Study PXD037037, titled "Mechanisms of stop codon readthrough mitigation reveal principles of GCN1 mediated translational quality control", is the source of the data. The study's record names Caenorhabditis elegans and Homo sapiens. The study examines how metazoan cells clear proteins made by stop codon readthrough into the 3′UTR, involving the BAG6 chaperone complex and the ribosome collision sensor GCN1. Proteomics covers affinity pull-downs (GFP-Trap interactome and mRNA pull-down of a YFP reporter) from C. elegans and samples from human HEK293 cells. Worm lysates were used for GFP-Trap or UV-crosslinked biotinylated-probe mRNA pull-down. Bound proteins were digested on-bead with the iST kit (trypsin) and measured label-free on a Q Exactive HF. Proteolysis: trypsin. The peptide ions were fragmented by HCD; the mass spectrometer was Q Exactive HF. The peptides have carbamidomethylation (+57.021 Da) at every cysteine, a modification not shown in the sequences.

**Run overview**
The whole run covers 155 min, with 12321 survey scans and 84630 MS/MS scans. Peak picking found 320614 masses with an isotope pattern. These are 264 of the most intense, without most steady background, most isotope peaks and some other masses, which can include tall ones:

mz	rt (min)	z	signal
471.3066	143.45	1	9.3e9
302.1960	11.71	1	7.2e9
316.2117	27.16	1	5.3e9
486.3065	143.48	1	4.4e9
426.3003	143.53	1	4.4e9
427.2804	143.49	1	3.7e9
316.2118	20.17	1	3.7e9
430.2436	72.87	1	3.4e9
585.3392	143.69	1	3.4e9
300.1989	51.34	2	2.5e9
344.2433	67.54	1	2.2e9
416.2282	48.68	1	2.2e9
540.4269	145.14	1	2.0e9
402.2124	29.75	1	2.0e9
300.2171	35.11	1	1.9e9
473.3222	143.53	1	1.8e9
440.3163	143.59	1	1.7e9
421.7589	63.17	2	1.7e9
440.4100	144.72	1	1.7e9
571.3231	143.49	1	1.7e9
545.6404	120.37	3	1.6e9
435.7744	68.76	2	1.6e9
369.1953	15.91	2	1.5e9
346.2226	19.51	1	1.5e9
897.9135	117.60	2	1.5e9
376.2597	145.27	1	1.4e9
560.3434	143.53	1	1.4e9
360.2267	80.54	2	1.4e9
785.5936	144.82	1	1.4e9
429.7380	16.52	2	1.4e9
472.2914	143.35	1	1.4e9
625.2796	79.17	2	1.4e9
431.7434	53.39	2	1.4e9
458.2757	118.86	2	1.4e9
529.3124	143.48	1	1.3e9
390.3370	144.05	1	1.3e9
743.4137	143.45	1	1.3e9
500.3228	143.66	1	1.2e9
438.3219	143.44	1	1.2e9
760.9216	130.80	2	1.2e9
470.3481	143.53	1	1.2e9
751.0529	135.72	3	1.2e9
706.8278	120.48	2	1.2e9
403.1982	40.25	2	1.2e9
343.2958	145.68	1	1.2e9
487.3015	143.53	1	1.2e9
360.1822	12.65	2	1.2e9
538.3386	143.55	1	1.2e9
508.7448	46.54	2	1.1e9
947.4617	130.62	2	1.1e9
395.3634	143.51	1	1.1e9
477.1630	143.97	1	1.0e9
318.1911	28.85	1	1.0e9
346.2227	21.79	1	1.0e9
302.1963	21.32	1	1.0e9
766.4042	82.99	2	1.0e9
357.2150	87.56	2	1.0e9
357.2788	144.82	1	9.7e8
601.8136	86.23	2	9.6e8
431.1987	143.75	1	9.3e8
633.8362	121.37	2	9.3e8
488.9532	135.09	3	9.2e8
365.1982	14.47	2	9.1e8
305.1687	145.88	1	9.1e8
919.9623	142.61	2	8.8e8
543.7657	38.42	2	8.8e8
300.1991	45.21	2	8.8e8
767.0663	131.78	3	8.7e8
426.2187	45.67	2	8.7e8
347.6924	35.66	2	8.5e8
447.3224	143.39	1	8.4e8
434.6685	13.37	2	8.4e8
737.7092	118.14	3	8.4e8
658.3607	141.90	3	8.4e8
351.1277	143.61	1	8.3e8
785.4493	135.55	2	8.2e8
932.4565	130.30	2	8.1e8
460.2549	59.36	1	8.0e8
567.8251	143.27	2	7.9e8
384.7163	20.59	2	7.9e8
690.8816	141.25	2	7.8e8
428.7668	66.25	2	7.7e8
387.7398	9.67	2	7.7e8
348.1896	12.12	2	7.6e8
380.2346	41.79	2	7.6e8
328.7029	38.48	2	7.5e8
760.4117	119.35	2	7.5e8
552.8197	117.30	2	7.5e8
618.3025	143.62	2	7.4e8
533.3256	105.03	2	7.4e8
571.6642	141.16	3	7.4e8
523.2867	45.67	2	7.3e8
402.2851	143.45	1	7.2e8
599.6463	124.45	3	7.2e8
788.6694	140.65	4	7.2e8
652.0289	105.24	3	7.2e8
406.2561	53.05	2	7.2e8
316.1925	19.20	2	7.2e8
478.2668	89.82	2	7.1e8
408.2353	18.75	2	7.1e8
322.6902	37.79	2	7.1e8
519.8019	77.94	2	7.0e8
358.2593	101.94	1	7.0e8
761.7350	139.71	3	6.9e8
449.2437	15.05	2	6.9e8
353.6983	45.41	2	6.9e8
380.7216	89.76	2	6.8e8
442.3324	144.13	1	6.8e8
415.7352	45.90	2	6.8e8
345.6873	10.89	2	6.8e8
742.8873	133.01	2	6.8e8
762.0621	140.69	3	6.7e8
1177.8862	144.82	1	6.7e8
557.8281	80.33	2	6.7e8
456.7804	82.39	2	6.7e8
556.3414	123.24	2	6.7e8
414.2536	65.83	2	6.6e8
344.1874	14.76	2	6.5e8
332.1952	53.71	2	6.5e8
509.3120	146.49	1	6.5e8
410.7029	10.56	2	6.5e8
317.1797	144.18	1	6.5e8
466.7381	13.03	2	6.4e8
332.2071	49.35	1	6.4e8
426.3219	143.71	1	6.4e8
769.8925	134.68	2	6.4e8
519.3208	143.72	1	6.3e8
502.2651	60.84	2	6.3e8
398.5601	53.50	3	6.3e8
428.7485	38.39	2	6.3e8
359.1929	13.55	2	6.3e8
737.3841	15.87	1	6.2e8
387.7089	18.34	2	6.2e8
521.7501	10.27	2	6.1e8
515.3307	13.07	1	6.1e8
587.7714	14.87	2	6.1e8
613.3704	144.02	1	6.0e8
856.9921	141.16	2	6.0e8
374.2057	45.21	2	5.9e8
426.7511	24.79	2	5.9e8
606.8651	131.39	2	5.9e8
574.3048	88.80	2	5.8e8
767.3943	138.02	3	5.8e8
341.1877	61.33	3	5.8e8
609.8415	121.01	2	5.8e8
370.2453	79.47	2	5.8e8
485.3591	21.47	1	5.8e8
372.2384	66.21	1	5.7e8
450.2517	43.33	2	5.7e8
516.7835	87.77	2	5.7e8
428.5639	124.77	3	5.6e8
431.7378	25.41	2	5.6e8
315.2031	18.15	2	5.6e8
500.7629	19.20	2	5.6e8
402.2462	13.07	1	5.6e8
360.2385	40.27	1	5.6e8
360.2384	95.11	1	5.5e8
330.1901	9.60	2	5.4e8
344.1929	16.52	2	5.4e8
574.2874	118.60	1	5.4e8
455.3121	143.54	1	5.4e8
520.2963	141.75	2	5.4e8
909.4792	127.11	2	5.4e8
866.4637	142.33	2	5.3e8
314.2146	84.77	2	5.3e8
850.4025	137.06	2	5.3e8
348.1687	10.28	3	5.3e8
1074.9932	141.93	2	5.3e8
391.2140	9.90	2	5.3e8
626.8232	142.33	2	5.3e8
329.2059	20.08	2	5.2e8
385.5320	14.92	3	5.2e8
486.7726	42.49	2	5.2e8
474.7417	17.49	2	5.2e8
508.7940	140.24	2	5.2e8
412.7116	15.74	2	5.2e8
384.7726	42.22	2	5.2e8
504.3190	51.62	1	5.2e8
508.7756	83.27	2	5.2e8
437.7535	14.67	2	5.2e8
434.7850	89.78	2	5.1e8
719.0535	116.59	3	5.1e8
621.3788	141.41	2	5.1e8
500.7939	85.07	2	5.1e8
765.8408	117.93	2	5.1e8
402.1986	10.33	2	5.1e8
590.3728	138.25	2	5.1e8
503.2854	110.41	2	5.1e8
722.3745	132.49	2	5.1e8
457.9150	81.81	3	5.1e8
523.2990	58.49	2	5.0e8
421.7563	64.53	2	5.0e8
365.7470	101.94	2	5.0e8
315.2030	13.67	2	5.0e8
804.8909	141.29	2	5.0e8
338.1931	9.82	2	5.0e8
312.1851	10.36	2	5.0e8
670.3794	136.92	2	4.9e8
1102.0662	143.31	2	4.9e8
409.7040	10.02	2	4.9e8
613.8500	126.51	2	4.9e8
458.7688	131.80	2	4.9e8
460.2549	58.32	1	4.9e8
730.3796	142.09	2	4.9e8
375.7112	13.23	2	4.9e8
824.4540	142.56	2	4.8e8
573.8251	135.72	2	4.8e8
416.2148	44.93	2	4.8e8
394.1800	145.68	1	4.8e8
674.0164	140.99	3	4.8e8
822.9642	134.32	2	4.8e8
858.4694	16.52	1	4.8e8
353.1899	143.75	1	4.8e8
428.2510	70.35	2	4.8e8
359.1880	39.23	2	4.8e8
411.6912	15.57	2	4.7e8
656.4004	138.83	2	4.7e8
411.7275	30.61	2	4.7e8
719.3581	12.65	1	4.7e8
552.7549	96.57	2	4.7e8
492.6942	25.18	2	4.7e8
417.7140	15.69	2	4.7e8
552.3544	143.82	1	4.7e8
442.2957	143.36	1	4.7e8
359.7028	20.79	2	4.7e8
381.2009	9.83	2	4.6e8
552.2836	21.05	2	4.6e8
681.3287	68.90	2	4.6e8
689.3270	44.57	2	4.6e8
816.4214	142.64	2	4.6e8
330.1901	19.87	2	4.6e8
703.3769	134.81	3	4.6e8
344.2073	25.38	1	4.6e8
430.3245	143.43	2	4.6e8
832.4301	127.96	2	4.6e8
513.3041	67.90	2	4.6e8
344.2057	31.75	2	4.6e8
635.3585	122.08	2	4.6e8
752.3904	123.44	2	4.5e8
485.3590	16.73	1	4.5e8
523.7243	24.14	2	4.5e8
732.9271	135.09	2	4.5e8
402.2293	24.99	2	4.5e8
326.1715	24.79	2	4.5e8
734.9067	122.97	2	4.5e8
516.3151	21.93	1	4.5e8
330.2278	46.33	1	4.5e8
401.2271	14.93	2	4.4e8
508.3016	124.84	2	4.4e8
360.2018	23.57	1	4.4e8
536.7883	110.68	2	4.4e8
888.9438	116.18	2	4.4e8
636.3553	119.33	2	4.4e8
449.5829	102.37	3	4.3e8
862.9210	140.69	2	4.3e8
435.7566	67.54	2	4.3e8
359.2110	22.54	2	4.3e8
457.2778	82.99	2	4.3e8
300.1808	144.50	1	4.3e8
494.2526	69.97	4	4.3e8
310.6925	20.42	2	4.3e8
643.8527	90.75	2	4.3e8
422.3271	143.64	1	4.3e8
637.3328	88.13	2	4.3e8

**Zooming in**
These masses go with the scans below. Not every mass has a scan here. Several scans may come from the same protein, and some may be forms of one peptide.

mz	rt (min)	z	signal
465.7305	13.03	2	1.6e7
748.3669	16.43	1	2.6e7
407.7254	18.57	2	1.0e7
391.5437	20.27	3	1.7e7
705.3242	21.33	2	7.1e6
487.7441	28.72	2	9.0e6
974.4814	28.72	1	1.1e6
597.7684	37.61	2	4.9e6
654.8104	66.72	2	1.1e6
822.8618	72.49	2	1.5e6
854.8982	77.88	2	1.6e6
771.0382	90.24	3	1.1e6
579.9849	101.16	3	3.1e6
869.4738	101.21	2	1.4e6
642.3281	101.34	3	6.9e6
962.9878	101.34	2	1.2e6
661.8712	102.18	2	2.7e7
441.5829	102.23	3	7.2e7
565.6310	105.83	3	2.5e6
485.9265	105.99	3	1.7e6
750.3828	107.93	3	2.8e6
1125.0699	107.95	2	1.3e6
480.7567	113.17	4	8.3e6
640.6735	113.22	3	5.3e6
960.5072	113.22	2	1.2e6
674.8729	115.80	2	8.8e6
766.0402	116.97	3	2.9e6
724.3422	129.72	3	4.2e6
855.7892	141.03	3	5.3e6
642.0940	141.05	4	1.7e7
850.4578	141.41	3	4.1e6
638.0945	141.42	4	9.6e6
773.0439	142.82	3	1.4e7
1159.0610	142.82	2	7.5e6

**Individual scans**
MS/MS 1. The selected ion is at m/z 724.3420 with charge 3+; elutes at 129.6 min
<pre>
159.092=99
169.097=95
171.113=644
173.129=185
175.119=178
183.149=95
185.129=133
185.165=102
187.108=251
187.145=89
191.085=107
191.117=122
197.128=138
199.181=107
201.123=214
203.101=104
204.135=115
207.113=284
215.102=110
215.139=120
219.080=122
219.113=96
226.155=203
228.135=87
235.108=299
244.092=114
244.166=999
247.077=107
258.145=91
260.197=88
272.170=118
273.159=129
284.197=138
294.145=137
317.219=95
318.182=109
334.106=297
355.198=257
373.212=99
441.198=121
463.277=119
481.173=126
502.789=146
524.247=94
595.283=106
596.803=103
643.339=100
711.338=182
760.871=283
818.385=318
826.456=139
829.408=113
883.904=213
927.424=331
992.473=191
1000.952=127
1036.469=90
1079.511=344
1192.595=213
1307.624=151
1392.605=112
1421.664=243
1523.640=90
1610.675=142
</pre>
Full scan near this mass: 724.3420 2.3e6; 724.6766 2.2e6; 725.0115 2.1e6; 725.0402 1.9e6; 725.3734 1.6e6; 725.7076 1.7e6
ID: VAFSMDVNDLSSFRNDEPK, 99%
Source protein: TBC1 domain family member 15 (tbc-14, A0A164D380)
What each peak is: 171.113 is b(2), 173.129 is int(LS-CO), 187.108 is y(3)²⁺, 191.085 is int(SM-CO), 191.117 is int(AF-CO), 201.123 is int(LS), 207.113 is int(FS-CO), 215.102 is int(DV), 219.080 is int(SM), 219.113 is int(AF), 226.155 is y(2)-H2O, 235.108 is int(FS), 244.166 is y(2), 247.077 is int(MD), 318.182 is b(3), 334.106 is int(SMD), 355.198 is y(3)-H2O, 373.212 is y(3), 481.173 is int(FSMD), 596.803 is y(10)²⁺, 711.338 is y(12)²⁺, 760.871 is y(13)²⁺, 818.385 is y(14)²⁺, 883.904 is y(15)²⁺, 927.424 is y(16)²⁺, 992.473 is y(8), 1000.952 is y(17)²⁺, 1036.469 is y(18)²⁺, 1079.511 is y(9), 1192.595 is y(10), 1307.624 is y(11), 1421.664 is y(12)

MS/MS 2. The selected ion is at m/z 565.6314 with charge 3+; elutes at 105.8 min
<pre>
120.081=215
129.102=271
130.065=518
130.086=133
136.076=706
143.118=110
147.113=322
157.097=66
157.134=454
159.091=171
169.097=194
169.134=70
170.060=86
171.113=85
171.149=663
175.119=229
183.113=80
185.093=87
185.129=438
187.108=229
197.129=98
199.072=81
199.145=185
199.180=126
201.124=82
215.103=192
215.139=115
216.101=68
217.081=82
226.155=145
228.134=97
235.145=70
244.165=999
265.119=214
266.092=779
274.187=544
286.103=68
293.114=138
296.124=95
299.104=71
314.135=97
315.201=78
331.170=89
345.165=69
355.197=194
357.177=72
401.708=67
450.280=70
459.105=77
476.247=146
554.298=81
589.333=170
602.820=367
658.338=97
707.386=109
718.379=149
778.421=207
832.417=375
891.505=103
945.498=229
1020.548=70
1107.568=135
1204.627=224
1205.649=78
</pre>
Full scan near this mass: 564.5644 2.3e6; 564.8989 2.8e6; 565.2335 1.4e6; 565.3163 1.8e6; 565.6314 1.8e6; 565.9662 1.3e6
ID: VVYEPSELAQEFRK, 99%
Source protein: NADH dehydrogenase [ubiquinone] iron-sulfur protein 3, mitochondrial (nuo-2, Q86NC2)
What each peak is: 120.081 is Imm-F, 129.102 is y(1)-H2O, 130.086 is y(1)-NH3, 136.076 is Imm-Y, 147.113 is y(1), 171.149 is a(2), 199.145 is b(2), 296.124 is int(EPS-H2O), 314.135 is int(EPS), 450.280 is y(3), 554.298 is y(9)²⁺, 602.820 is y(10)²⁺, 658.338 is y(11)-H2O²⁺, 707.386 is y(5), 778.421 is y(6), 891.505 is y(7), 1020.548 is y(8), 1107.568 is y(9), 1204.627 is y(10)

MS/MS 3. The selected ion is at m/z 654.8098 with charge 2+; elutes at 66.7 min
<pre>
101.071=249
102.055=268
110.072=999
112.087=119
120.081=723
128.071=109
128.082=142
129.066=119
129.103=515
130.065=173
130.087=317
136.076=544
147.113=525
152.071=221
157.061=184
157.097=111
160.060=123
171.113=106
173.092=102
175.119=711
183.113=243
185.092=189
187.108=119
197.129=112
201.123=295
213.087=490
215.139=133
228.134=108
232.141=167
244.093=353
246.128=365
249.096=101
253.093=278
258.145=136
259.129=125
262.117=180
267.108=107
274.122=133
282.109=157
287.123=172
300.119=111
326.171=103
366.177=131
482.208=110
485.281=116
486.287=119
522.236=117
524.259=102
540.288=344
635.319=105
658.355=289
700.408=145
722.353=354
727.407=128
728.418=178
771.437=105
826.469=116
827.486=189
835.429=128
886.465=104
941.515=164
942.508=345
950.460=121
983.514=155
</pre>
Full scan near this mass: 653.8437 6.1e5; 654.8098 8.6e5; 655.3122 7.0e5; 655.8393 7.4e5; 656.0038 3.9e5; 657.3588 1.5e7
ID: SSSPDISLAEM[Oxidation]R, 99%
Source protein: FMRFamide-like neuropeptides 27 (flp-27, Q18184)
What each peak is: 102.055 is Imm-E, 112.087 is Imm-R-NH3, 157.061 is b(2)-H2O, 175.119 is y(1), 244.093 is b(3)-H2O, 522.236 is y(4), 524.259 is y(9)²⁺, 635.319 is y(5), 658.355 is y(6)-CH4SO, 722.353 is y(6), 771.437 is y(7)-CH4SO, 835.429 is y(7), 886.465 is y(8)-CH4SO, 950.460 is y(8), 983.514 is y(9)-CH4SO

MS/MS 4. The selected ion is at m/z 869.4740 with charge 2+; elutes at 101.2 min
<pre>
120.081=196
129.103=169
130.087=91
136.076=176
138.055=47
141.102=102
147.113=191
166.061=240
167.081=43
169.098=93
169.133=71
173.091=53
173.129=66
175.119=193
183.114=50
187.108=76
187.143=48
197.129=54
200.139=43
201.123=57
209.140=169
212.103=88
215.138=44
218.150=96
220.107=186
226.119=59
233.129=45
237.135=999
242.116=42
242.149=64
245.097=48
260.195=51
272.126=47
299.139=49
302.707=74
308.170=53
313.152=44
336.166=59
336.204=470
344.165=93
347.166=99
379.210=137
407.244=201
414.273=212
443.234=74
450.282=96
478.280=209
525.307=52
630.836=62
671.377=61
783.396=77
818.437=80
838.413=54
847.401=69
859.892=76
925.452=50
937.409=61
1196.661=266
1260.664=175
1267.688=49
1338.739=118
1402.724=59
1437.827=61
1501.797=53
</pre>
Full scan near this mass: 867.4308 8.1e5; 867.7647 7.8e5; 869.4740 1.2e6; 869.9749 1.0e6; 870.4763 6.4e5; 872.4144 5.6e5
ID: VHVAAPM[Oxidation]VVFQEPVAK, 99%
Source protein: Lipid scramblase CLPTM1L (CELE_T13H5.8, Q95QB1)
What each peak is: 120.081 is Imm-F, 129.103 is y(1)-H2O, 130.087 is y(1)-NH3, 141.102 is int(AP-CO), 147.113 is y(1), 169.098 is int(AP), 169.133 is int(PV-CO), 197.129 is int(PV), 200.139 is y(2)-H2O, 201.123 is y(2)-NH3, 209.140 is a(2), 218.150 is y(2), 237.135 is b(2), 242.149 is int(VAA), 245.097 is int(PM[Oxidation]), 308.170 is int(HVA), 336.204 is b(3), 344.165 is int(PM[Oxidation]V), 379.210 is int(HVAA), 407.244 is b(4), 414.273 is y(4), 443.234 is int(PM[Oxidation]VV), 450.282 is a(5), 478.280 is b(5), 525.307 is y(5)-H2O, 630.836 is y(11)²⁺, 671.377 is y(6), 818.437 is y(7), 1196.661 is y(11)-CH4SO, 1260.664 is y(11), 1338.739 is y(13)-CH4SO, 1402.724 is y(13), 1501.797 is y(14)

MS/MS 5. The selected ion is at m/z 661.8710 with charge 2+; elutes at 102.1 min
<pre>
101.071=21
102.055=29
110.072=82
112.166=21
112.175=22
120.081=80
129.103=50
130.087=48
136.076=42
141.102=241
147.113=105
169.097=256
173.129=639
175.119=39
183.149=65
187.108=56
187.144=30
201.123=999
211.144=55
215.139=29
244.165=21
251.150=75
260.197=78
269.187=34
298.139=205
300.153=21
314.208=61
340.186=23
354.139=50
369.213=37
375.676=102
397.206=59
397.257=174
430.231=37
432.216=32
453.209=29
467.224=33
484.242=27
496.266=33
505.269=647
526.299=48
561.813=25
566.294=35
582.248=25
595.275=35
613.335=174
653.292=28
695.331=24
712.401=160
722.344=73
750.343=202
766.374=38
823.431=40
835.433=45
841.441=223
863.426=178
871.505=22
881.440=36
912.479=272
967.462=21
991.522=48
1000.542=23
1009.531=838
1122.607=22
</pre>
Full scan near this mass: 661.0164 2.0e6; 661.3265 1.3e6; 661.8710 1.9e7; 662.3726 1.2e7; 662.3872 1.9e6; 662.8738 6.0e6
ID: SLIPAEVSEHLK, 99%
Source protein: Fatty-acid and retinol-binding protein 1 (far-1, P34382)
What each peak is: 102.055 is Imm-E, 110.072 is Imm-H, 129.103 is y(1)-H2O, 130.087 is y(1)-NH3, 141.102 is int(PA-CO), 147.113 is y(1), 169.097 is int(PA), 173.129 is a(2), 183.149 is int(IP-CO), 187.108 is int(VS), 201.123 is b(2), 211.144 is int(IP), 251.150 is int(HL), 260.197 is y(2), 298.139 is int(PAE), 300.153 is int(AEV), 314.208 is b(3), 354.139 is int(SEH), 397.206 is int(PAEV), 397.257 is y(3), 453.209 is int(VSEH), 467.224 is int(SEHL), 484.242 is int(PAEVS), 496.266 is y(9)-H2O²⁺, 505.269 is y(9)²⁺, 526.299 is y(4), 561.813 is y(10)²⁺, 613.335 is y(5), 712.401 is y(6), 823.431 is y(7)-H2O, 841.441 is y(7), 912.479 is y(8), 991.522 is y(9)-H2O, 1009.531 is y(9), 1122.607 is y(10)

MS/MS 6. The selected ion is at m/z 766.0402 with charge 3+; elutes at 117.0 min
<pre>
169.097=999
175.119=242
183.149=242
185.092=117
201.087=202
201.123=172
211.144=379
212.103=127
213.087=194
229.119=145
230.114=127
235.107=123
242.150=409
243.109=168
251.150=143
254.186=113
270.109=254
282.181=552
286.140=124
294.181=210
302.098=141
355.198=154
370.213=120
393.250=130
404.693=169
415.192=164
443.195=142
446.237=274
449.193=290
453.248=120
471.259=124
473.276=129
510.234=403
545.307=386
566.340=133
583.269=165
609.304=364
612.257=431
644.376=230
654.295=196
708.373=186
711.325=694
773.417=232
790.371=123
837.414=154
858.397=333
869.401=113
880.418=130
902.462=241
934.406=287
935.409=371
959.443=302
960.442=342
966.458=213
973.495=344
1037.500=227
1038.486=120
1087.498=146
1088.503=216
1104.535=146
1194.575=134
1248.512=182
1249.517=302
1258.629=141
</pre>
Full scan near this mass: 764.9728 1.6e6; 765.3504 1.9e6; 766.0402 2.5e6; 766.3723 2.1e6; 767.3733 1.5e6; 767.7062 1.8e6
ID: LQQTIAETNQMAEEVVSTM[Oxidation]R with an M+1 precursor, 98%
Source protein: ABC-type antigen peptide transporter (haf-2, O02086)
What each peak is: 175.119 is y(1), 212.103 is y(3)²⁺, 242.150 is b(2), 370.213 is b(3), 446.237 is y(4)-CH4SO, 453.248 is b(4)-H2O, 471.259 is b(4), 510.234 is y(4), 545.307 is y(5)-CH4SO, 566.340 is b(5)-H2O, 609.304 is y(5), 644.376 is y(6)-CH4SO, 708.373 is y(6), 773.417 is y(7)-CH4SO, 837.414 is y(7), 902.462 is y(8)-CH4SO, 966.458 is y(8), 973.495 is y(9)-CH4SO, 1037.500 is y(9), 1104.535 is y(10)-CH4SO, 1258.629 is b(11)

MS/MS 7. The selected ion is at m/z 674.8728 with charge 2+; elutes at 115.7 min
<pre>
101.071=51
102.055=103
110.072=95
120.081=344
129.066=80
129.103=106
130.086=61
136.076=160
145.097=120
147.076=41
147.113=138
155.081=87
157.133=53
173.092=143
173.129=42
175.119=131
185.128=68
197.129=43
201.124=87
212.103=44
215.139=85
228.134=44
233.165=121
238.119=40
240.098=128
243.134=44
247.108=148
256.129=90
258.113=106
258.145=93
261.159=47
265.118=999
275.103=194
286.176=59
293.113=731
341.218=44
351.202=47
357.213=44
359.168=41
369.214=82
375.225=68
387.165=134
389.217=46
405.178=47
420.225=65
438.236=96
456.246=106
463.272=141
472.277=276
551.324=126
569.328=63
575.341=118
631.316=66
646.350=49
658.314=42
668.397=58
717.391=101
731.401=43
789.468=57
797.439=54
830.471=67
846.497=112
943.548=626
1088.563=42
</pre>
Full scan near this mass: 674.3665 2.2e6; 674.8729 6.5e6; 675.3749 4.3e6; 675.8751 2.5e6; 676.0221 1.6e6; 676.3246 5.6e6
ID: EYIPGTLSIVEK, 99%
Source protein: TBC1 domain family member 15 (tbc-14, A0A164D380)
What each peak is: 102.055 is a(1), 129.103 is y(1)-H2O, 130.086 is y(1)-NH3, 136.076 is Imm-Y, 147.113 is y(1), 155.081 is int(PG), 173.129 is int(LS-CO), 197.129 is int(TL-H2O), 201.124 is int(LS), 215.139 is int(TL), 238.119 is int(PGT-H2O), 256.129 is int(PGT), 258.145 is y(2)-H2O, 265.118 is a(2), 275.103 is b(2)-H2O, 293.113 is b(2), 357.213 is y(3)-H2O, 369.214 is int(IPGT), 375.225 is y(3), 456.246 is int(PGTLS), 463.272 is y(9)-H2O²⁺, 472.277 is y(9)²⁺, 569.328 is int(PGTLSI), 575.341 is y(5), 789.468 is y(7), 846.497 is y(8), 943.548 is y(9)

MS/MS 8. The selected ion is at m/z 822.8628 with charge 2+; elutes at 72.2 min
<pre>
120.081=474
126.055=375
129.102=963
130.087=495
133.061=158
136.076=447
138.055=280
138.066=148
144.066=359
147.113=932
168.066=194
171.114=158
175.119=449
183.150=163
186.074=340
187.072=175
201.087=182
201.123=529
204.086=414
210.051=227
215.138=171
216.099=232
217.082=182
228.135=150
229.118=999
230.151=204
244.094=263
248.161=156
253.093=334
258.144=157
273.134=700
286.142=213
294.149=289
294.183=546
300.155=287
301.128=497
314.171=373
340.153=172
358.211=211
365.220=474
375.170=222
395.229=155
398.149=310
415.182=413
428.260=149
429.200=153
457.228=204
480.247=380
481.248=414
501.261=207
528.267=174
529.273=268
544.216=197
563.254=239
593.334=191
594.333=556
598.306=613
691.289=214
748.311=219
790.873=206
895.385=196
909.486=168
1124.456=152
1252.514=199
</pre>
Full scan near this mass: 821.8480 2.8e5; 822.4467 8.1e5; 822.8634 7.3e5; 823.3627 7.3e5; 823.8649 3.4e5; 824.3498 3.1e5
ID: HYDQFGFNDQVM[Oxidation]K, 99%
Source protein: Piwi domain-containing protein (csr-1, H2KZD5)
What each peak is: 120.081 is Imm-F, 129.102 is y(1)-H2O, 130.087 is y(1)-NH3, 136.076 is Imm-Y, 147.113 is y(1), 230.151 is y(2)-CH4SO, 273.134 is a(2), 294.149 is y(2), 301.128 is b(2), 375.170 is int(QVM[Oxidation]), 398.149 is b(3)-H2O, 544.216 is b(4), 691.289 is b(5), 748.311 is b(6), 895.385 is b(7), 1124.456 is b(9), 1252.514 is b(10)

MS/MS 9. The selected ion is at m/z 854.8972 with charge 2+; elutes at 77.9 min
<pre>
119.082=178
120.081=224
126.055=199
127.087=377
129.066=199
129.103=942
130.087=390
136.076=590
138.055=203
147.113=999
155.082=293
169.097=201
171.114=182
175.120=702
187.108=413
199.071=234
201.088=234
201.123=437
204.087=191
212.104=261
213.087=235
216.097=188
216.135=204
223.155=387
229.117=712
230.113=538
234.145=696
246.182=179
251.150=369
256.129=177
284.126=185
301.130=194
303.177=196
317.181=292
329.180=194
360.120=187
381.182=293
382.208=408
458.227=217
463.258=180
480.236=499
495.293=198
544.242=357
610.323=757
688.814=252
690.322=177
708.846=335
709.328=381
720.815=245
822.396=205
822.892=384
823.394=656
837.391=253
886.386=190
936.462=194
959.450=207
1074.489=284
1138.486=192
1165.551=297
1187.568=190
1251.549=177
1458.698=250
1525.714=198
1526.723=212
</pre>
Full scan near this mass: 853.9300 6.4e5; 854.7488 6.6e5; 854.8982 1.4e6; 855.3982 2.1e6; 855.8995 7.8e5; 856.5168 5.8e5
ID: LDTQLDHLNDYM[Oxidation]SK, 99%
Source protein: Bublin coiled-coil protein (bbln-1, Q18012)
What each peak is: 129.103 is y(1)-H2O, 130.087 is y(1)-NH3, 136.076 is Imm-Y, 147.113 is y(1), 201.123 is a(2), 216.135 is y(2)-H2O, 229.117 is b(2), 234.145 is y(2), 317.181 is y(3)-CH4SO, 381.182 is y(3), 458.227 is b(4), 544.242 is y(4), 690.322 is y(11)²⁺, 822.396 is y(7)-CH4SO, 822.892 is precursor-CH4SO²⁺, 823.394 is b(7), 886.386 is y(7), 936.462 is b(8), 1074.489 is y(9)-CH4SO, 1138.486 is y(9), 1165.551 is b(10), 1187.568 is y(10)-CH4SO, 1251.549 is y(10)

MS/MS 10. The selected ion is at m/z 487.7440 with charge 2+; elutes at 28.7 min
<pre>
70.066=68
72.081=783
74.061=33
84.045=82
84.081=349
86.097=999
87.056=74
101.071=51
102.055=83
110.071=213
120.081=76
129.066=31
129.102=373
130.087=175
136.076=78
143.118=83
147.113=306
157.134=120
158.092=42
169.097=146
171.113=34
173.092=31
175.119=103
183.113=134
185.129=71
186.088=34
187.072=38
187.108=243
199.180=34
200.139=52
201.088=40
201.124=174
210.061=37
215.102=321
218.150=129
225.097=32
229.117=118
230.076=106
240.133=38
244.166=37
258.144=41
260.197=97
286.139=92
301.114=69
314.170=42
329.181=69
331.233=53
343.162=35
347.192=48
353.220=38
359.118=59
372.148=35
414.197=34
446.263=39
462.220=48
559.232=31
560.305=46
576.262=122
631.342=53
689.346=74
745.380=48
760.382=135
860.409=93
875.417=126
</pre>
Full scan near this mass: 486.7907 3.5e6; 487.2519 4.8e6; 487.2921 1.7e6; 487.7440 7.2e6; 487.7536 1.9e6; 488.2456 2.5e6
ID: VN[Deamidated]ALNDEAK, 99%
Source protein: Fatty-acid and retinol-binding protein 1 (far-1, P34382)
What each peak is: 72.081 is Imm-V, 84.045 is Imm-E-H2O, 84.081 is Imm-K-NH3, 86.097 is Imm-L/I, 87.056 is Imm-N, 102.055 is Imm-E, 129.102 is y(1)-H2O, 130.087 is y(1)-NH3, 147.113 is y(1), 157.134 is int(AL-CO), 173.092 is int(EA-CO), 185.129 is int(AL), 187.072 is int(N[Deamidated]A), 187.108 is a(2), 200.139 is y(2)-H2O, 201.088 is int(EA), 201.124 is y(2)-NH3, 215.102 is b(2), 218.150 is y(2), 230.076 is int(ND), 258.144 is a(3), 286.139 is b(3), 329.181 is y(3)-H2O, 343.162 is int(LND), 347.192 is y(3), 359.118 is int(NDE), 414.197 is int(N[Deamidated]ALN), 462.220 is y(4), 559.232 is y(5)-NH3, 576.262 is y(5), 689.346 is y(6), 760.382 is y(7), 875.417 is y(8)

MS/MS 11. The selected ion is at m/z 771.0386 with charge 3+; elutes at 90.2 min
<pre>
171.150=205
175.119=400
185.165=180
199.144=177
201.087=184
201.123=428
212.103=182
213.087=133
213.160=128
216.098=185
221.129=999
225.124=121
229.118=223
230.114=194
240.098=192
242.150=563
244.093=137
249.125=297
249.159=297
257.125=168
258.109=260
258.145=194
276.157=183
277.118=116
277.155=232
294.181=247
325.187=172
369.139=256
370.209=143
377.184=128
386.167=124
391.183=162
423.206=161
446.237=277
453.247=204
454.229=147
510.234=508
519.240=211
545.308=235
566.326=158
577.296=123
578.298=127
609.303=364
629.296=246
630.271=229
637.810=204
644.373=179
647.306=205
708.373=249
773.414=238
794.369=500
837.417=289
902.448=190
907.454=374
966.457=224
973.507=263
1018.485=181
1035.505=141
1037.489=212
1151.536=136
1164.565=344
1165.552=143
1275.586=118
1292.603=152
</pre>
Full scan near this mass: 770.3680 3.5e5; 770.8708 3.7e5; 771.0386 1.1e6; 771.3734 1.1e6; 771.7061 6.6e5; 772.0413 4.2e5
ID: LQQTIAETNQM[Oxidation]AEEVVSTM[Oxidation]R, 99%
Source protein: ABC-type antigen peptide transporter (haf-2, O02086)
What each peak is: 175.119 is y(1), 212.103 is y(3)²⁺, 225.124 is b(2)-NH3, 242.150 is b(2), 370.209 is b(3), 423.206 is y(3), 446.237 is y(4)-CH4SO, 453.247 is b(4)-H2O, 454.229 is b(4)-NH3, 510.234 is y(4), 545.308 is y(5)-CH4SO, 566.326 is b(5)-H2O, 609.303 is y(5), 644.373 is y(6)-CH4SO, 708.373 is y(6), 773.414 is y(7)-CH4SO, 837.417 is y(7), 966.457 is y(8), 1037.489 is y(9)

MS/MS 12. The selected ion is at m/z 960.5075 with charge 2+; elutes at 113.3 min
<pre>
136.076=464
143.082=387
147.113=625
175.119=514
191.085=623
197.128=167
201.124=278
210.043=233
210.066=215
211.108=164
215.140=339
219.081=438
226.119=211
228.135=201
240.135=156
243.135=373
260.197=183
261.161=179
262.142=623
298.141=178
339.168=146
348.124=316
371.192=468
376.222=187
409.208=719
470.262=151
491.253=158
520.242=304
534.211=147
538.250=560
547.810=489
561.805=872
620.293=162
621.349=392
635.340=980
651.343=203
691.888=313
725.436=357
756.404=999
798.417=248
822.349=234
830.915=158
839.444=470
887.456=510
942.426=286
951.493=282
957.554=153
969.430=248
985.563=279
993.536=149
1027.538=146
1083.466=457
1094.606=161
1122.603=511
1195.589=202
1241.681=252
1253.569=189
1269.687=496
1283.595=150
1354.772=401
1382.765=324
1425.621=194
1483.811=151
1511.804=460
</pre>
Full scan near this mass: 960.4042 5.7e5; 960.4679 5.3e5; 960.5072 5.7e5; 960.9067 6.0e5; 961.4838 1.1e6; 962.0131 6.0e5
ID: IEQVVRPYHFLEFDK, 99%
Source protein: Vesicle-trafficking protein SEC22b (sec-22, Q94241)
What each peak is: 136.076 is Imm-Y, 147.113 is y(1), 215.140 is a(2), 228.135 is int(QV), 243.135 is b(2), 261.161 is int(FL), 262.142 is y(2), 371.192 is b(3), 409.208 is y(3), 470.262 is b(4), 520.242 is y(4)-H2O, 538.250 is y(4), 561.805 is b(9)²⁺, 635.340 is b(10)²⁺, 651.343 is y(5), 691.888 is b(11)²⁺, 725.436 is b(6), 756.404 is b(12)²⁺, 798.417 is y(6), 830.915 is y(13)-NH3²⁺, 839.444 is y(13)²⁺, 887.456 is b(14)²⁺, 951.493 is precursor-H2O²⁺, 957.554 is a(8), 985.563 is b(8), 1122.603 is b(9), 1195.589 is y(9), 1241.681 is a(10), 1269.687 is b(10), 1354.772 is a(11), 1382.765 is b(11), 1483.811 is a(12), 1511.804 is b(12)
Probably co-isolated: SMEFGDGINFSDEDTQK, 2+, precursor 960.41. Ions: 219.081 is b(2), 348.124 is b(3), 376.222 is y(3), 620.293 is y(5), 822.349 is y(7), 1083.466 is y(9), 1253.569 is y(11), 1425.621 is y(13)

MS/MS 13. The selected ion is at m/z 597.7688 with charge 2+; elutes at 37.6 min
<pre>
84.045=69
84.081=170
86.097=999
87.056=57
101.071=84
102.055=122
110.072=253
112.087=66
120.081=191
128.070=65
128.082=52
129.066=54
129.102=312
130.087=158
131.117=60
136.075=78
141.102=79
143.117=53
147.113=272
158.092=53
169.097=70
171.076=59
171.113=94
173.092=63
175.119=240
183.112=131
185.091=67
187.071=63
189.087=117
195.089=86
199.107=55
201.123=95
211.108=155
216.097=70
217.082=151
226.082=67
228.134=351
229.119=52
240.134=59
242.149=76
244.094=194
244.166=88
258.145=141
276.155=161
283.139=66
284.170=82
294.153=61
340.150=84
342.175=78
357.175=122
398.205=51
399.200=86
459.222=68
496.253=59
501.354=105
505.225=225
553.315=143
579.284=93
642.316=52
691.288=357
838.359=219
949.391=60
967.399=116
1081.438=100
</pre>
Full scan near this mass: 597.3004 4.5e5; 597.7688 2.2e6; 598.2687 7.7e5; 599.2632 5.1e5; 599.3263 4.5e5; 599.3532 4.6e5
ID: INEFGEGGDEK, 99%
Source protein: Lipid scramblase CLPTM1L (CELE_T13H5.8, Q95QB1)
What each peak is: 84.045 is Imm-E-H2O, 84.081 is Imm-K-NH3, 86.097 is Imm-L/I, 87.056 is Imm-N, 102.055 is Imm-E, 120.081 is Imm-F, 129.102 is y(1)-H2O, 130.087 is y(1)-NH3, 147.113 is y(1), 187.071 is int(GE), 211.108 is b(2)-NH3, 216.097 is int(NE-CO), 226.082 is int(NE-H2O), 228.134 is b(2), 244.094 is int(NE), 258.145 is y(2)-H2O, 276.155 is y(2), 340.150 is b(3)-NH3, 357.175 is b(3), 505.225 is y(5), 691.288 is y(7), 838.359 is y(8), 949.391 is y(9)-H2O, 967.399 is y(9), 1081.438 is y(10)

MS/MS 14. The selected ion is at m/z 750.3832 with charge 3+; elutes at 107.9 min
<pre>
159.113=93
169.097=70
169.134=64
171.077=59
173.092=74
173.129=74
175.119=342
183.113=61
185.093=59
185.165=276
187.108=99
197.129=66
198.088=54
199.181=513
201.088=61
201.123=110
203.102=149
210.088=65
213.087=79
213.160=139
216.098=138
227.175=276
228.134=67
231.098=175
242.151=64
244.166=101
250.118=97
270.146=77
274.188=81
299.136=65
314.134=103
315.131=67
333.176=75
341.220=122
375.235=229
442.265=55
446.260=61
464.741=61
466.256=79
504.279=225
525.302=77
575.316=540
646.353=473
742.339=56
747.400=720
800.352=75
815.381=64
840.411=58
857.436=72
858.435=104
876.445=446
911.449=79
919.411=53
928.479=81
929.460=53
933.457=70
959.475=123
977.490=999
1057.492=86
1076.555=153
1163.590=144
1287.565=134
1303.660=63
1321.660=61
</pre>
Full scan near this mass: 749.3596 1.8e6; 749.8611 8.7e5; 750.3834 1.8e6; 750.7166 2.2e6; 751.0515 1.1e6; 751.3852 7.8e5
ID: LLNTTAENAGTSVTETAAETVR, 99%
Source protein: ABC-type antigen peptide transporter (haf-2, O02086)
What each peak is: 159.113 is int(SV-CO), 169.097 is int(SV-H2O), 173.092 is int(TA), 173.129 is int(VT-CO), 175.119 is y(1), 183.113 is int(VT-H2O), 185.093 is int(TT-H2O), 187.108 is int(SV), 198.088 is int(NT-H2O), 199.181 is a(2), 201.088 is int(AE), 201.123 is int(VT), 203.102 is int(TT), 213.087 is int(TE-H2O), 216.098 is int(NT), 227.175 is b(2), 228.134 is int(LN), 231.098 is int(TE), 274.188 is y(2), 315.131 is int(AEN), 341.220 is b(3), 375.235 is y(3), 442.265 is b(4), 504.279 is y(4), 525.302 is b(5)-H2O, 575.316 is y(5), 646.353 is y(6), 747.400 is y(7), 840.411 is b(8)-NH3, 857.436 is b(8), 858.435 is y(8)-H2O, 876.445 is y(8), 911.449 is b(9)-NH3, 928.479 is b(9), 959.475 is y(9)-H2O, 977.490 is y(9), 1076.555 is y(10), 1163.590 is y(11), 1303.660 is y(13)-H2O, 1321.660 is y(13)

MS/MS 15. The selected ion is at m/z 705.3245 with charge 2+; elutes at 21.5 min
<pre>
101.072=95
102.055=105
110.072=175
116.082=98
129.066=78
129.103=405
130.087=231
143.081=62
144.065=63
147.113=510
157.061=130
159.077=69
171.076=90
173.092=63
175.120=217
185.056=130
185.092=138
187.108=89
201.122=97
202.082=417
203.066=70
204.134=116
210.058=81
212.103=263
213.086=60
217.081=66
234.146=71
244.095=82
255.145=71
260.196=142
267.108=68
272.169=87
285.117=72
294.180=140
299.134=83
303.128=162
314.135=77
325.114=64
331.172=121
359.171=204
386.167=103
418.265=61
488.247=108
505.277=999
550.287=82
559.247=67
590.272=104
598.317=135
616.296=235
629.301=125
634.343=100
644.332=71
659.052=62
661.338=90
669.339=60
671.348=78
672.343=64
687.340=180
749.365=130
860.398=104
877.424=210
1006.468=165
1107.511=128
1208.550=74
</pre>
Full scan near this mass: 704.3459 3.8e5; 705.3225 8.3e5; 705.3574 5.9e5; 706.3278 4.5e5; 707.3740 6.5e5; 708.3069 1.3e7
ID: SNTTEQDESGTIK, 99%
Source protein: Lipid scramblase CLPTM1L (CELE_T13H5.8, Q95QB1)
What each peak is: 101.072 is Imm-Q, 102.055 is Imm-E, 129.103 is y(1)-H2O, 130.087 is y(1)-NH3, 147.113 is y(1), 185.056 is b(2)-NH3, 202.082 is b(2), 260.196 is y(2), 285.117 is b(3)-H2O, 303.128 is b(3), 386.167 is b(4)-H2O, 418.265 is y(4), 634.343 is y(6), 749.365 is y(7), 860.398 is y(8)-NH3, 877.424 is y(8), 1006.468 is y(9), 1107.511 is y(10), 1208.550 is y(11)

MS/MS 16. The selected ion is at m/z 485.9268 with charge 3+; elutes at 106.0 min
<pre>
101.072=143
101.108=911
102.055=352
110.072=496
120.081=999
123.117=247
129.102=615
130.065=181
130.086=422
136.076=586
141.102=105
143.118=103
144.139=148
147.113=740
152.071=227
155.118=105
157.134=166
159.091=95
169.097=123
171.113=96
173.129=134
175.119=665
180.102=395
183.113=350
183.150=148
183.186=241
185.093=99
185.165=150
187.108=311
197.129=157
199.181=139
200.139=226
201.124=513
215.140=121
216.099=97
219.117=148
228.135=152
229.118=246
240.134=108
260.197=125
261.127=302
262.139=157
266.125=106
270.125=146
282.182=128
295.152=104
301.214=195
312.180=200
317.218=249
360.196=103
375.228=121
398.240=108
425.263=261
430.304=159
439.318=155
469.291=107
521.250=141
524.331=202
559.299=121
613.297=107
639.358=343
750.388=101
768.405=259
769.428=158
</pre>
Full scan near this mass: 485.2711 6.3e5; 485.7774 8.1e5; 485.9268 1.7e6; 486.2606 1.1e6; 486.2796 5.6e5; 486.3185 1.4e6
ID: IM[Oxidation]VTNIEDVIHR, 99%
Source protein: Vesicle-trafficking protein SEC22b (sec-22, Q94241)
What each peak is: 102.055 is Imm-E, 110.072 is Imm-H, 175.119 is y(1), 197.129 is b(2)-CH4SO, 261.127 is b(2), 295.152 is y(2)-NH3, 312.180 is y(2), 360.196 is b(3), 425.263 is y(3), 524.331 is y(4), 639.358 is y(5), 750.388 is y(6)-H2O, 768.405 is y(6)

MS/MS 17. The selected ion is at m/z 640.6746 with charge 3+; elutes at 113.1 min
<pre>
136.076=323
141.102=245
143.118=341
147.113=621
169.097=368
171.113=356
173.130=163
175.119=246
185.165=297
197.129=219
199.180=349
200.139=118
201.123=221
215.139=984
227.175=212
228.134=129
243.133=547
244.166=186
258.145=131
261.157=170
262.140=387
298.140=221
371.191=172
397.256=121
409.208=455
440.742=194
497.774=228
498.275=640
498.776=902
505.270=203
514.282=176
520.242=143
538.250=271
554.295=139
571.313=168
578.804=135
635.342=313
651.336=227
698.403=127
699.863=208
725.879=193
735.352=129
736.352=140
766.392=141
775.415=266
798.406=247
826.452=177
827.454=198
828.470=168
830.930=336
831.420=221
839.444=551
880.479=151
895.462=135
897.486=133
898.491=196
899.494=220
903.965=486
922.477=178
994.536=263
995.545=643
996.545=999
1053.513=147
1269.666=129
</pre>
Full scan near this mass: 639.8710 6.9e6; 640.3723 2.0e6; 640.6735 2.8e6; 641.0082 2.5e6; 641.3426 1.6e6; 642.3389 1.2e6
The same neutral mass as scan 12, in a different charge state and at about the same time. Shared peaks include that scan's b(10)²⁺, y(1), y(2), y(3), y(4), y(5), y(6) and y(13)²⁺.
ID: IEQVVRPYHFLEFDK, 99%
Source protein: Vesicle-trafficking protein SEC22b (sec-22, Q94241)
What each peak is: 136.076 is Imm-Y, 147.113 is y(1), 215.139 is a(2), 243.133 is b(2), 262.140 is y(2), 371.191 is b(3), 409.208 is y(3), 520.242 is y(4)-H2O, 538.250 is y(4), 635.342 is b(10)²⁺, 651.336 is y(5), 725.879 is y(11)²⁺, 775.415 is y(12)²⁺, 798.406 is y(6), 830.930 is y(13)-NH3²⁺, 839.444 is y(13)²⁺, 903.965 is y(14)²⁺, 1269.666 is b(10)

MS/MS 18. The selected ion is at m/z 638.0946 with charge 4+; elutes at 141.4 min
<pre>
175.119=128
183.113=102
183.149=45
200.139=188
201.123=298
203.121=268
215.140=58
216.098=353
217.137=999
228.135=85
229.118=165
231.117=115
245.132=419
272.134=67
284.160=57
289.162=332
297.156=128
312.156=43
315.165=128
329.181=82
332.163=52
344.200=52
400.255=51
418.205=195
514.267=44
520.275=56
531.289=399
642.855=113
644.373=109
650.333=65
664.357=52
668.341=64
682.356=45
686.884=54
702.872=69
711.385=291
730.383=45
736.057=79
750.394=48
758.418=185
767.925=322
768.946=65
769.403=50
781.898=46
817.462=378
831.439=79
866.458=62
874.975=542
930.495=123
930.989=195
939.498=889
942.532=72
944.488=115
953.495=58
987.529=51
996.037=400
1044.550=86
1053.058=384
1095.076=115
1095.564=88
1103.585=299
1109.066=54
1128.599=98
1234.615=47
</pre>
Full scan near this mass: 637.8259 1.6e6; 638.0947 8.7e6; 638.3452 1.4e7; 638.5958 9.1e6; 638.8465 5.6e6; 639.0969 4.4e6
ID: IMVTNIEDVIHRGEALNILENR, 99%
Source protein: Vesicle-trafficking protein SEC22b (sec-22, Q94241)
What each peak is: 175.119 is y(1), 183.113 is int(VT-H2O), 200.139 is int(NI-CO), 201.123 is int(VT), 203.121 is int(MV-CO), 216.098 is int(TN), 217.137 is a(2), 228.135 is int(NI), 231.117 is int(MV), 245.132 is b(2), 272.134 is y(2)-NH3, 289.162 is y(2), 297.156 is int(VTN-H2O), 315.165 is int(VTN), 329.181 is int(TNI), 332.163 is int(MVT), 344.200 is b(3), 418.205 is y(3), 514.267 is y(4)-NH3, 531.289 is y(4), 642.855 is y(11)²⁺, 644.373 is y(5), 664.357 is y(17)³⁺, 702.872 is b(12)-NH3²⁺, 711.385 is b(12)²⁺, 736.057 is y(19)³⁺, 758.418 is y(6), 767.925 is y(13)²⁺, 817.462 is y(14)²⁺, 866.458 is y(15)-NH3²⁺, 874.975 is y(15)²⁺, 930.495 is y(16)-H2O²⁺, 930.989 is y(16)-NH3²⁺, 939.498 is y(16)²⁺, 942.532 is y(8), 944.488 is b(17)-H2O²⁺, 953.495 is b(17)²⁺, 987.529 is y(17)-NH3²⁺, 996.037 is y(17)²⁺, 1044.550 is y(18)-NH3²⁺, 1053.058 is y(18)²⁺, 1095.076 is y(19)-NH3²⁺, 1103.585 is y(19)²⁺, 1128.599 is b(10)

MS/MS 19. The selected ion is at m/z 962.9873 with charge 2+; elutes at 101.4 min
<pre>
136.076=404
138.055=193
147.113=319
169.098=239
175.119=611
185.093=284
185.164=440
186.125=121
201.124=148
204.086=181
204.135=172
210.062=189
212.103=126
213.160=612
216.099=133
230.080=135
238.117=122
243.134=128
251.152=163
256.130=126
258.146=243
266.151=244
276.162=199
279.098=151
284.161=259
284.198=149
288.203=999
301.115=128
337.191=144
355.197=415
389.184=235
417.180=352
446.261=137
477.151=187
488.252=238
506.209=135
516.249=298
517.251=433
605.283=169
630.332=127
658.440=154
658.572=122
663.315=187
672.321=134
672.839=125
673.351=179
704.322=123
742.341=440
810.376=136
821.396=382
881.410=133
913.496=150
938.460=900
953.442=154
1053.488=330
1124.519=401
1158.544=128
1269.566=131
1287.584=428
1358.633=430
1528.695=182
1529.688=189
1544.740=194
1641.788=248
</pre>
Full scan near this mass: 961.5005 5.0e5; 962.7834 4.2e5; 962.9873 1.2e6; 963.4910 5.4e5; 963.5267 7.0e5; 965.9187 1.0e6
ID: VLAPSVAYADPVHVDDEK, 99%
Source protein: Piwi domain-containing protein (csr-1, H2KZD5)
What each peak is: 136.076 is Imm-Y, 147.113 is y(1), 185.164 is a(2), 213.160 is b(2), 238.117 is int(APS-H2O), 256.130 is int(APS), 258.146 is y(2)-H2O, 266.151 is int(PSV-H2O), 284.161 is int(PSV), 284.198 is b(3), 355.197 is int(APSV), 506.209 is y(4), 605.283 is y(5), 663.315 is int(PVHVDD), 742.341 is y(6), 821.396 is y(15)²⁺, 938.460 is y(8), 1053.488 is y(9), 1124.519 is y(10), 1269.566 is y(11)-H2O, 1287.584 is y(11), 1358.633 is y(12), 1544.740 is y(14), 1641.788 is y(15)

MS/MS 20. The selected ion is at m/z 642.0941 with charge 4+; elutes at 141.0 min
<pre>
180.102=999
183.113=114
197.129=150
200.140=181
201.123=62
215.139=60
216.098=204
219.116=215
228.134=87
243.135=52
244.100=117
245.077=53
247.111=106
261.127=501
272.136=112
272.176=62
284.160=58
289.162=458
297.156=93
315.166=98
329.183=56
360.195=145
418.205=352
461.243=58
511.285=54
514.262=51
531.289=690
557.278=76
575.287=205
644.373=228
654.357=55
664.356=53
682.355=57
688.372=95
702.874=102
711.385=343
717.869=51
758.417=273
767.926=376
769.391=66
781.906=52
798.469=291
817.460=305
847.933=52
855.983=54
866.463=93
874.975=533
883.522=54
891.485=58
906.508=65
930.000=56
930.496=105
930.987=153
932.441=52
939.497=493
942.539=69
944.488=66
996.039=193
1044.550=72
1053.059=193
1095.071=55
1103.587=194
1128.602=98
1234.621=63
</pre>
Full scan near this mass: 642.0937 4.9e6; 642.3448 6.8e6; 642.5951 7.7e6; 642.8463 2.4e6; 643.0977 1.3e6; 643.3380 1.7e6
Relative to scan 18, this peptide measures about 16.00 Da heavier. The peaks in common include that scan's y(13)²⁺, y(14)²⁺, y(15)²⁺, y(16)²⁺, y(17)²⁺, y(17)³⁺, y(18)²⁺ and y(19)²⁺. Shifted by that mass: scan 18's b(2) to 261.127, b(3) to 360.195.
ID: IM[Oxidation]VTNIEDVIHRGEALNILENR, 99%
Source protein: Vesicle-trafficking protein SEC22b (sec-22, Q94241)
What each peak is: 183.113 is int(VT-H2O), 197.129 is b(2)-CH4SO, 200.140 is int(NI-CO), 201.123 is int(VT), 215.139 is int(IE-CO), 216.098 is int(TN), 219.116 is int(M[Oxidation]V-CO), 228.134 is int(NI), 243.135 is int(IE), 245.077 is int(ED), 247.111 is int(M[Oxidation]V), 261.127 is b(2), 272.136 is y(2)-NH3, 289.162 is y(2), 297.156 is int(VTN-H2O), 315.166 is int(VTN), 329.183 is int(TNI), 360.195 is b(3), 418.205 is y(3), 461.243 is b(4), 511.285 is b(5)-CH4SO, 514.262 is y(4)-NH3, 531.289 is y(4), 557.278 is b(5)-H2O, 575.287 is b(5), 644.373 is y(5), 664.356 is y(17)³⁺, 688.372 is b(6), 702.874 is y(12)-NH3²⁺, 711.385 is y(12)²⁺, 758.417 is y(6), 767.926 is y(13)²⁺, 817.460 is y(14)²⁺, 847.933 is b(15)²⁺, 866.463 is y(15)-NH3²⁺, 874.975 is y(15)²⁺, 930.496 is y(16)-H2O²⁺, 930.987 is y(16)-NH3²⁺, 932.441 is b(8), 939.497 is y(16)²⁺, 942.539 is y(8), 996.039 is y(17)²⁺, 1044.550 is y(18)-NH3²⁺, 1053.059 is y(18)²⁺, 1095.071 is y(19)-NH3²⁺, 1103.587 is y(19)²⁺, 1128.602 is y(10)

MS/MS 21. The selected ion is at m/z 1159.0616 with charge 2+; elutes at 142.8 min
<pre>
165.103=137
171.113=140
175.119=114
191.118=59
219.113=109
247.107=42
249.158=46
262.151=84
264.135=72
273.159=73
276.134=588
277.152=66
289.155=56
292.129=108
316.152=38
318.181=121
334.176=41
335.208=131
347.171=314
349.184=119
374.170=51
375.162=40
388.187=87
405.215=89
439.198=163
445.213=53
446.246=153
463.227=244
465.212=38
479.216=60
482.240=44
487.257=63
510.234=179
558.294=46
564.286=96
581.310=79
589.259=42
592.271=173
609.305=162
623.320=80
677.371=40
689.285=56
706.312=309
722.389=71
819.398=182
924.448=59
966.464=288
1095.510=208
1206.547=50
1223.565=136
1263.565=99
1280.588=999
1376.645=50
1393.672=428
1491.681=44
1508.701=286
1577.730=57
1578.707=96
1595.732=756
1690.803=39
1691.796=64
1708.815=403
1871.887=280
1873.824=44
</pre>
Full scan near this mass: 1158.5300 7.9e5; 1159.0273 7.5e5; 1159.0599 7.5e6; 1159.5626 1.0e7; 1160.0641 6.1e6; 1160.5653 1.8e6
ID: VAFQYLSDIGQEFLNENSSR, 99%
Source protein: Vesicle-trafficking protein SEC22b (sec-22, Q94241)
What each peak is: 171.113 is b(2), 175.119 is y(1), 191.118 is int(AF-CO), 219.113 is int(AF), 249.158 is int(YL-CO), 262.151 is y(2), 264.135 is int(QY-CO), 276.134 is int(FQ), 277.152 is int(YL), 292.129 is int(QY), 316.152 is int(LSD), 318.181 is b(3), 347.171 is int(AFQ), 349.184 is y(3), 405.215 is int(QYL), 439.198 is int(FQY), 445.213 is y(4)-H2O, 463.227 is y(4), 479.216 is int(YLSD), 510.234 is int(AFQY), 581.310 is a(5), 592.271 is y(5), 609.305 is b(5), 689.285 is y(6)-NH3, 706.312 is y(6), 722.389 is b(6), 819.398 is y(7), 924.448 is b(8), 966.464 is y(8), 1095.510 is y(9), 1206.547 is y(10)-NH3, 1223.565 is y(10), 1263.565 is y(11)-NH3, 1280.588 is y(11), 1376.645 is y(12)-NH3, 1393.672 is y(12), 1491.681 is y(13)-NH3, 1508.701 is y(13), 1577.730 is y(14)-H2O, 1578.707 is y(14)-NH3, 1595.732 is y(14), 1690.803 is y(15)-H2O, 1691.796 is y(15)-NH3, 1708.815 is y(15), 1871.887 is y(16)

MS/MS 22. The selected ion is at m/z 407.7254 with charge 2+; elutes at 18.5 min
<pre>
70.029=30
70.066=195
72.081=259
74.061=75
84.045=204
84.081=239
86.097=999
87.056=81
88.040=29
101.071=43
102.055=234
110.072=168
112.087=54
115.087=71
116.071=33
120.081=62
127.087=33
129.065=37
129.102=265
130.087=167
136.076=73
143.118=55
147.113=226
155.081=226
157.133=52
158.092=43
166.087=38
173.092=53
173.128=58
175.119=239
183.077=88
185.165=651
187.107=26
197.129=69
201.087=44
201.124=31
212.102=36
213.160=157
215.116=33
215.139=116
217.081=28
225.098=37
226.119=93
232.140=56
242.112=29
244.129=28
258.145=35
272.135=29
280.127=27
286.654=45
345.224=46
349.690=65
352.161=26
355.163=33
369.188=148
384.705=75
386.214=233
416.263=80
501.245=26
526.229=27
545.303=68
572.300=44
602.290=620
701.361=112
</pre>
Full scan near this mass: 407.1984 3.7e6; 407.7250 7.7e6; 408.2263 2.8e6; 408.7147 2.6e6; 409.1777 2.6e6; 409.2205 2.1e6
ID: IVSEPNR, 85%
Source protein: Lipid scramblase CLPTM1L (CELE_T13H5.8, Q95QB1)
What each peak is: 70.066 is Imm-P, 72.081 is Imm-V, 84.045 is Imm-E-H2O, 86.097 is Imm-L/I, 87.056 is Imm-N, 102.055 is Imm-E, 112.087 is Imm-R-NH3, 158.092 is y(1)-NH3, 175.119 is y(1), 185.165 is a(2), 187.107 is int(VS), 212.102 is int(PN), 213.160 is b(2), 217.081 is int(SE), 272.135 is y(2)-NH3, 369.188 is y(3)-NH3, 386.214 is y(3), 602.290 is y(5), 701.361 is y(6)

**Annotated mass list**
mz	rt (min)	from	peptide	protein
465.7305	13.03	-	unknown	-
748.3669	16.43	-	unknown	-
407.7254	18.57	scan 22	IVSEPNR	Lipid scramblase CLPTM1L (Q95QB1)
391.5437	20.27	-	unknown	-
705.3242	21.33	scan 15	SNTTEQDESGTIK	Lipid scramblase CLPTM1L (Q95QB1)
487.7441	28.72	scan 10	VN[Deamidated]ALNDEAK	far-1
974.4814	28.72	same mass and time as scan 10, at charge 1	VN[Deamidated]ALNDEAK	far-1
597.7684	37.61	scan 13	INEFGEGGDEK	Lipid scramblase CLPTM1L (Q95QB1)
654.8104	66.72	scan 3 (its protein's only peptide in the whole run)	SSSPDISLAEM[Oxidation]R	flp-27 (rests on one peptide)
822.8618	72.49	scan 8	HYDQFGFNDQVM[Oxidation]K	csr-1
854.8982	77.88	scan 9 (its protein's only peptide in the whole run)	LDTQLDHLNDYM[Oxidation]SK	bbln-1 (rests on one peptide)
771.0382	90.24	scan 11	LQQTIAETNQM[Oxidation]AEEVVSTM[Oxidation]R	haf-2
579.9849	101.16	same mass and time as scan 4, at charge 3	VHVAAPM[Oxidation]VVFQEPVAK	Lipid scramblase CLPTM1L (Q95QB1)
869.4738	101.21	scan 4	VHVAAPM[Oxidation]VVFQEPVAK	Lipid scramblase CLPTM1L (Q95QB1)
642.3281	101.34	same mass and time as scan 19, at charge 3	VLAPSVAYADPVHVDDEK	csr-1
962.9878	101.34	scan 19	VLAPSVAYADPVHVDDEK	csr-1
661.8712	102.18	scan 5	SLIPAEVSEHLK	far-1
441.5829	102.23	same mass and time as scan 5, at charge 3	SLIPAEVSEHLK	far-1
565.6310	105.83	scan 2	VVYEPSELAQEFRK	nuo-2
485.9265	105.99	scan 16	IM[Oxidation]VTNIEDVIHR	sec-22
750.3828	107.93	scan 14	LLNTTAENAGTSVTETAAETVR	haf-2
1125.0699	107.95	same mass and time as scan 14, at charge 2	LLNTTAENAGTSVTETAAETVR	haf-2
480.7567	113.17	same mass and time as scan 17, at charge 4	IEQVVRPYHFLEFDK	sec-22
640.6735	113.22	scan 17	IEQVVRPYHFLEFDK	sec-22
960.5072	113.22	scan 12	IEQVVRPYHFLEFDK	sec-22
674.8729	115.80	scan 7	EYIPGTLSIVEK	tbc-14
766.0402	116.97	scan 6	LQQTIAETNQMAEEVVSTM[Oxidation]R with an M+1 precursor	haf-2
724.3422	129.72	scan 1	VAFSMDVNDLSSFRNDEPK	tbc-14
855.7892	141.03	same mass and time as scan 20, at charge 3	IM[Oxidation]VTNIEDVIHRGEALNILENR	sec-22
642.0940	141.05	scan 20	IM[Oxidation]VTNIEDVIHRGEALNILENR	sec-22
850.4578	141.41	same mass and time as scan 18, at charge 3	IMVTNIEDVIHRGEALNILENR	sec-22
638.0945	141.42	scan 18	IMVTNIEDVIHRGEALNILENR	sec-22
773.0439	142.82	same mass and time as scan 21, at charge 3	VAFQYLSDIGQEFLNENSSR	sec-22
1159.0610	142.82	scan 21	VAFQYLSDIGQEFLNENSSR	sec-22

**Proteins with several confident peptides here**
- Scans 1 and 7: 2 peptides of TBC1 domain family member 15 (tbc-14, A0A164D380). These scans cover residues 54-65 and 110-128 of its 630 residues.
- Scans 4, 13, 15 and 22: 4 peptides of Lipid scramblase CLPTM1L (CELE_T13H5.8, Q95QB1). These scans cover residues 128-143, 183-189, 521-531 and 547-559 of its 566 residues.
- Scans 5 and 10: 2 peptides of Fatty-acid and retinol-binding protein 1 (far-1, P34382). These scans cover residues 36-47 and 99-107 of its 182 residues.
- Scans 6, 11 and 14: 2 peptides of ABC-type antigen peptide transporter (haf-2, O02086). These scans cover residues 152-173 and 380-399 of its 773 residues.
- Scans 8 and 19: 2 peptides of Piwi domain-containing protein (csr-1, H2KZD5). These scans cover residues 529-541 and 563-580 of its 1030 residues.
- Scans 12, 16, 17, 18, 20 and 21: 4 peptides of Vesicle-trafficking protein SEC22b (sec-22, Q94241). These scans cover residues 83-117 and 147-168 of its 214 residues.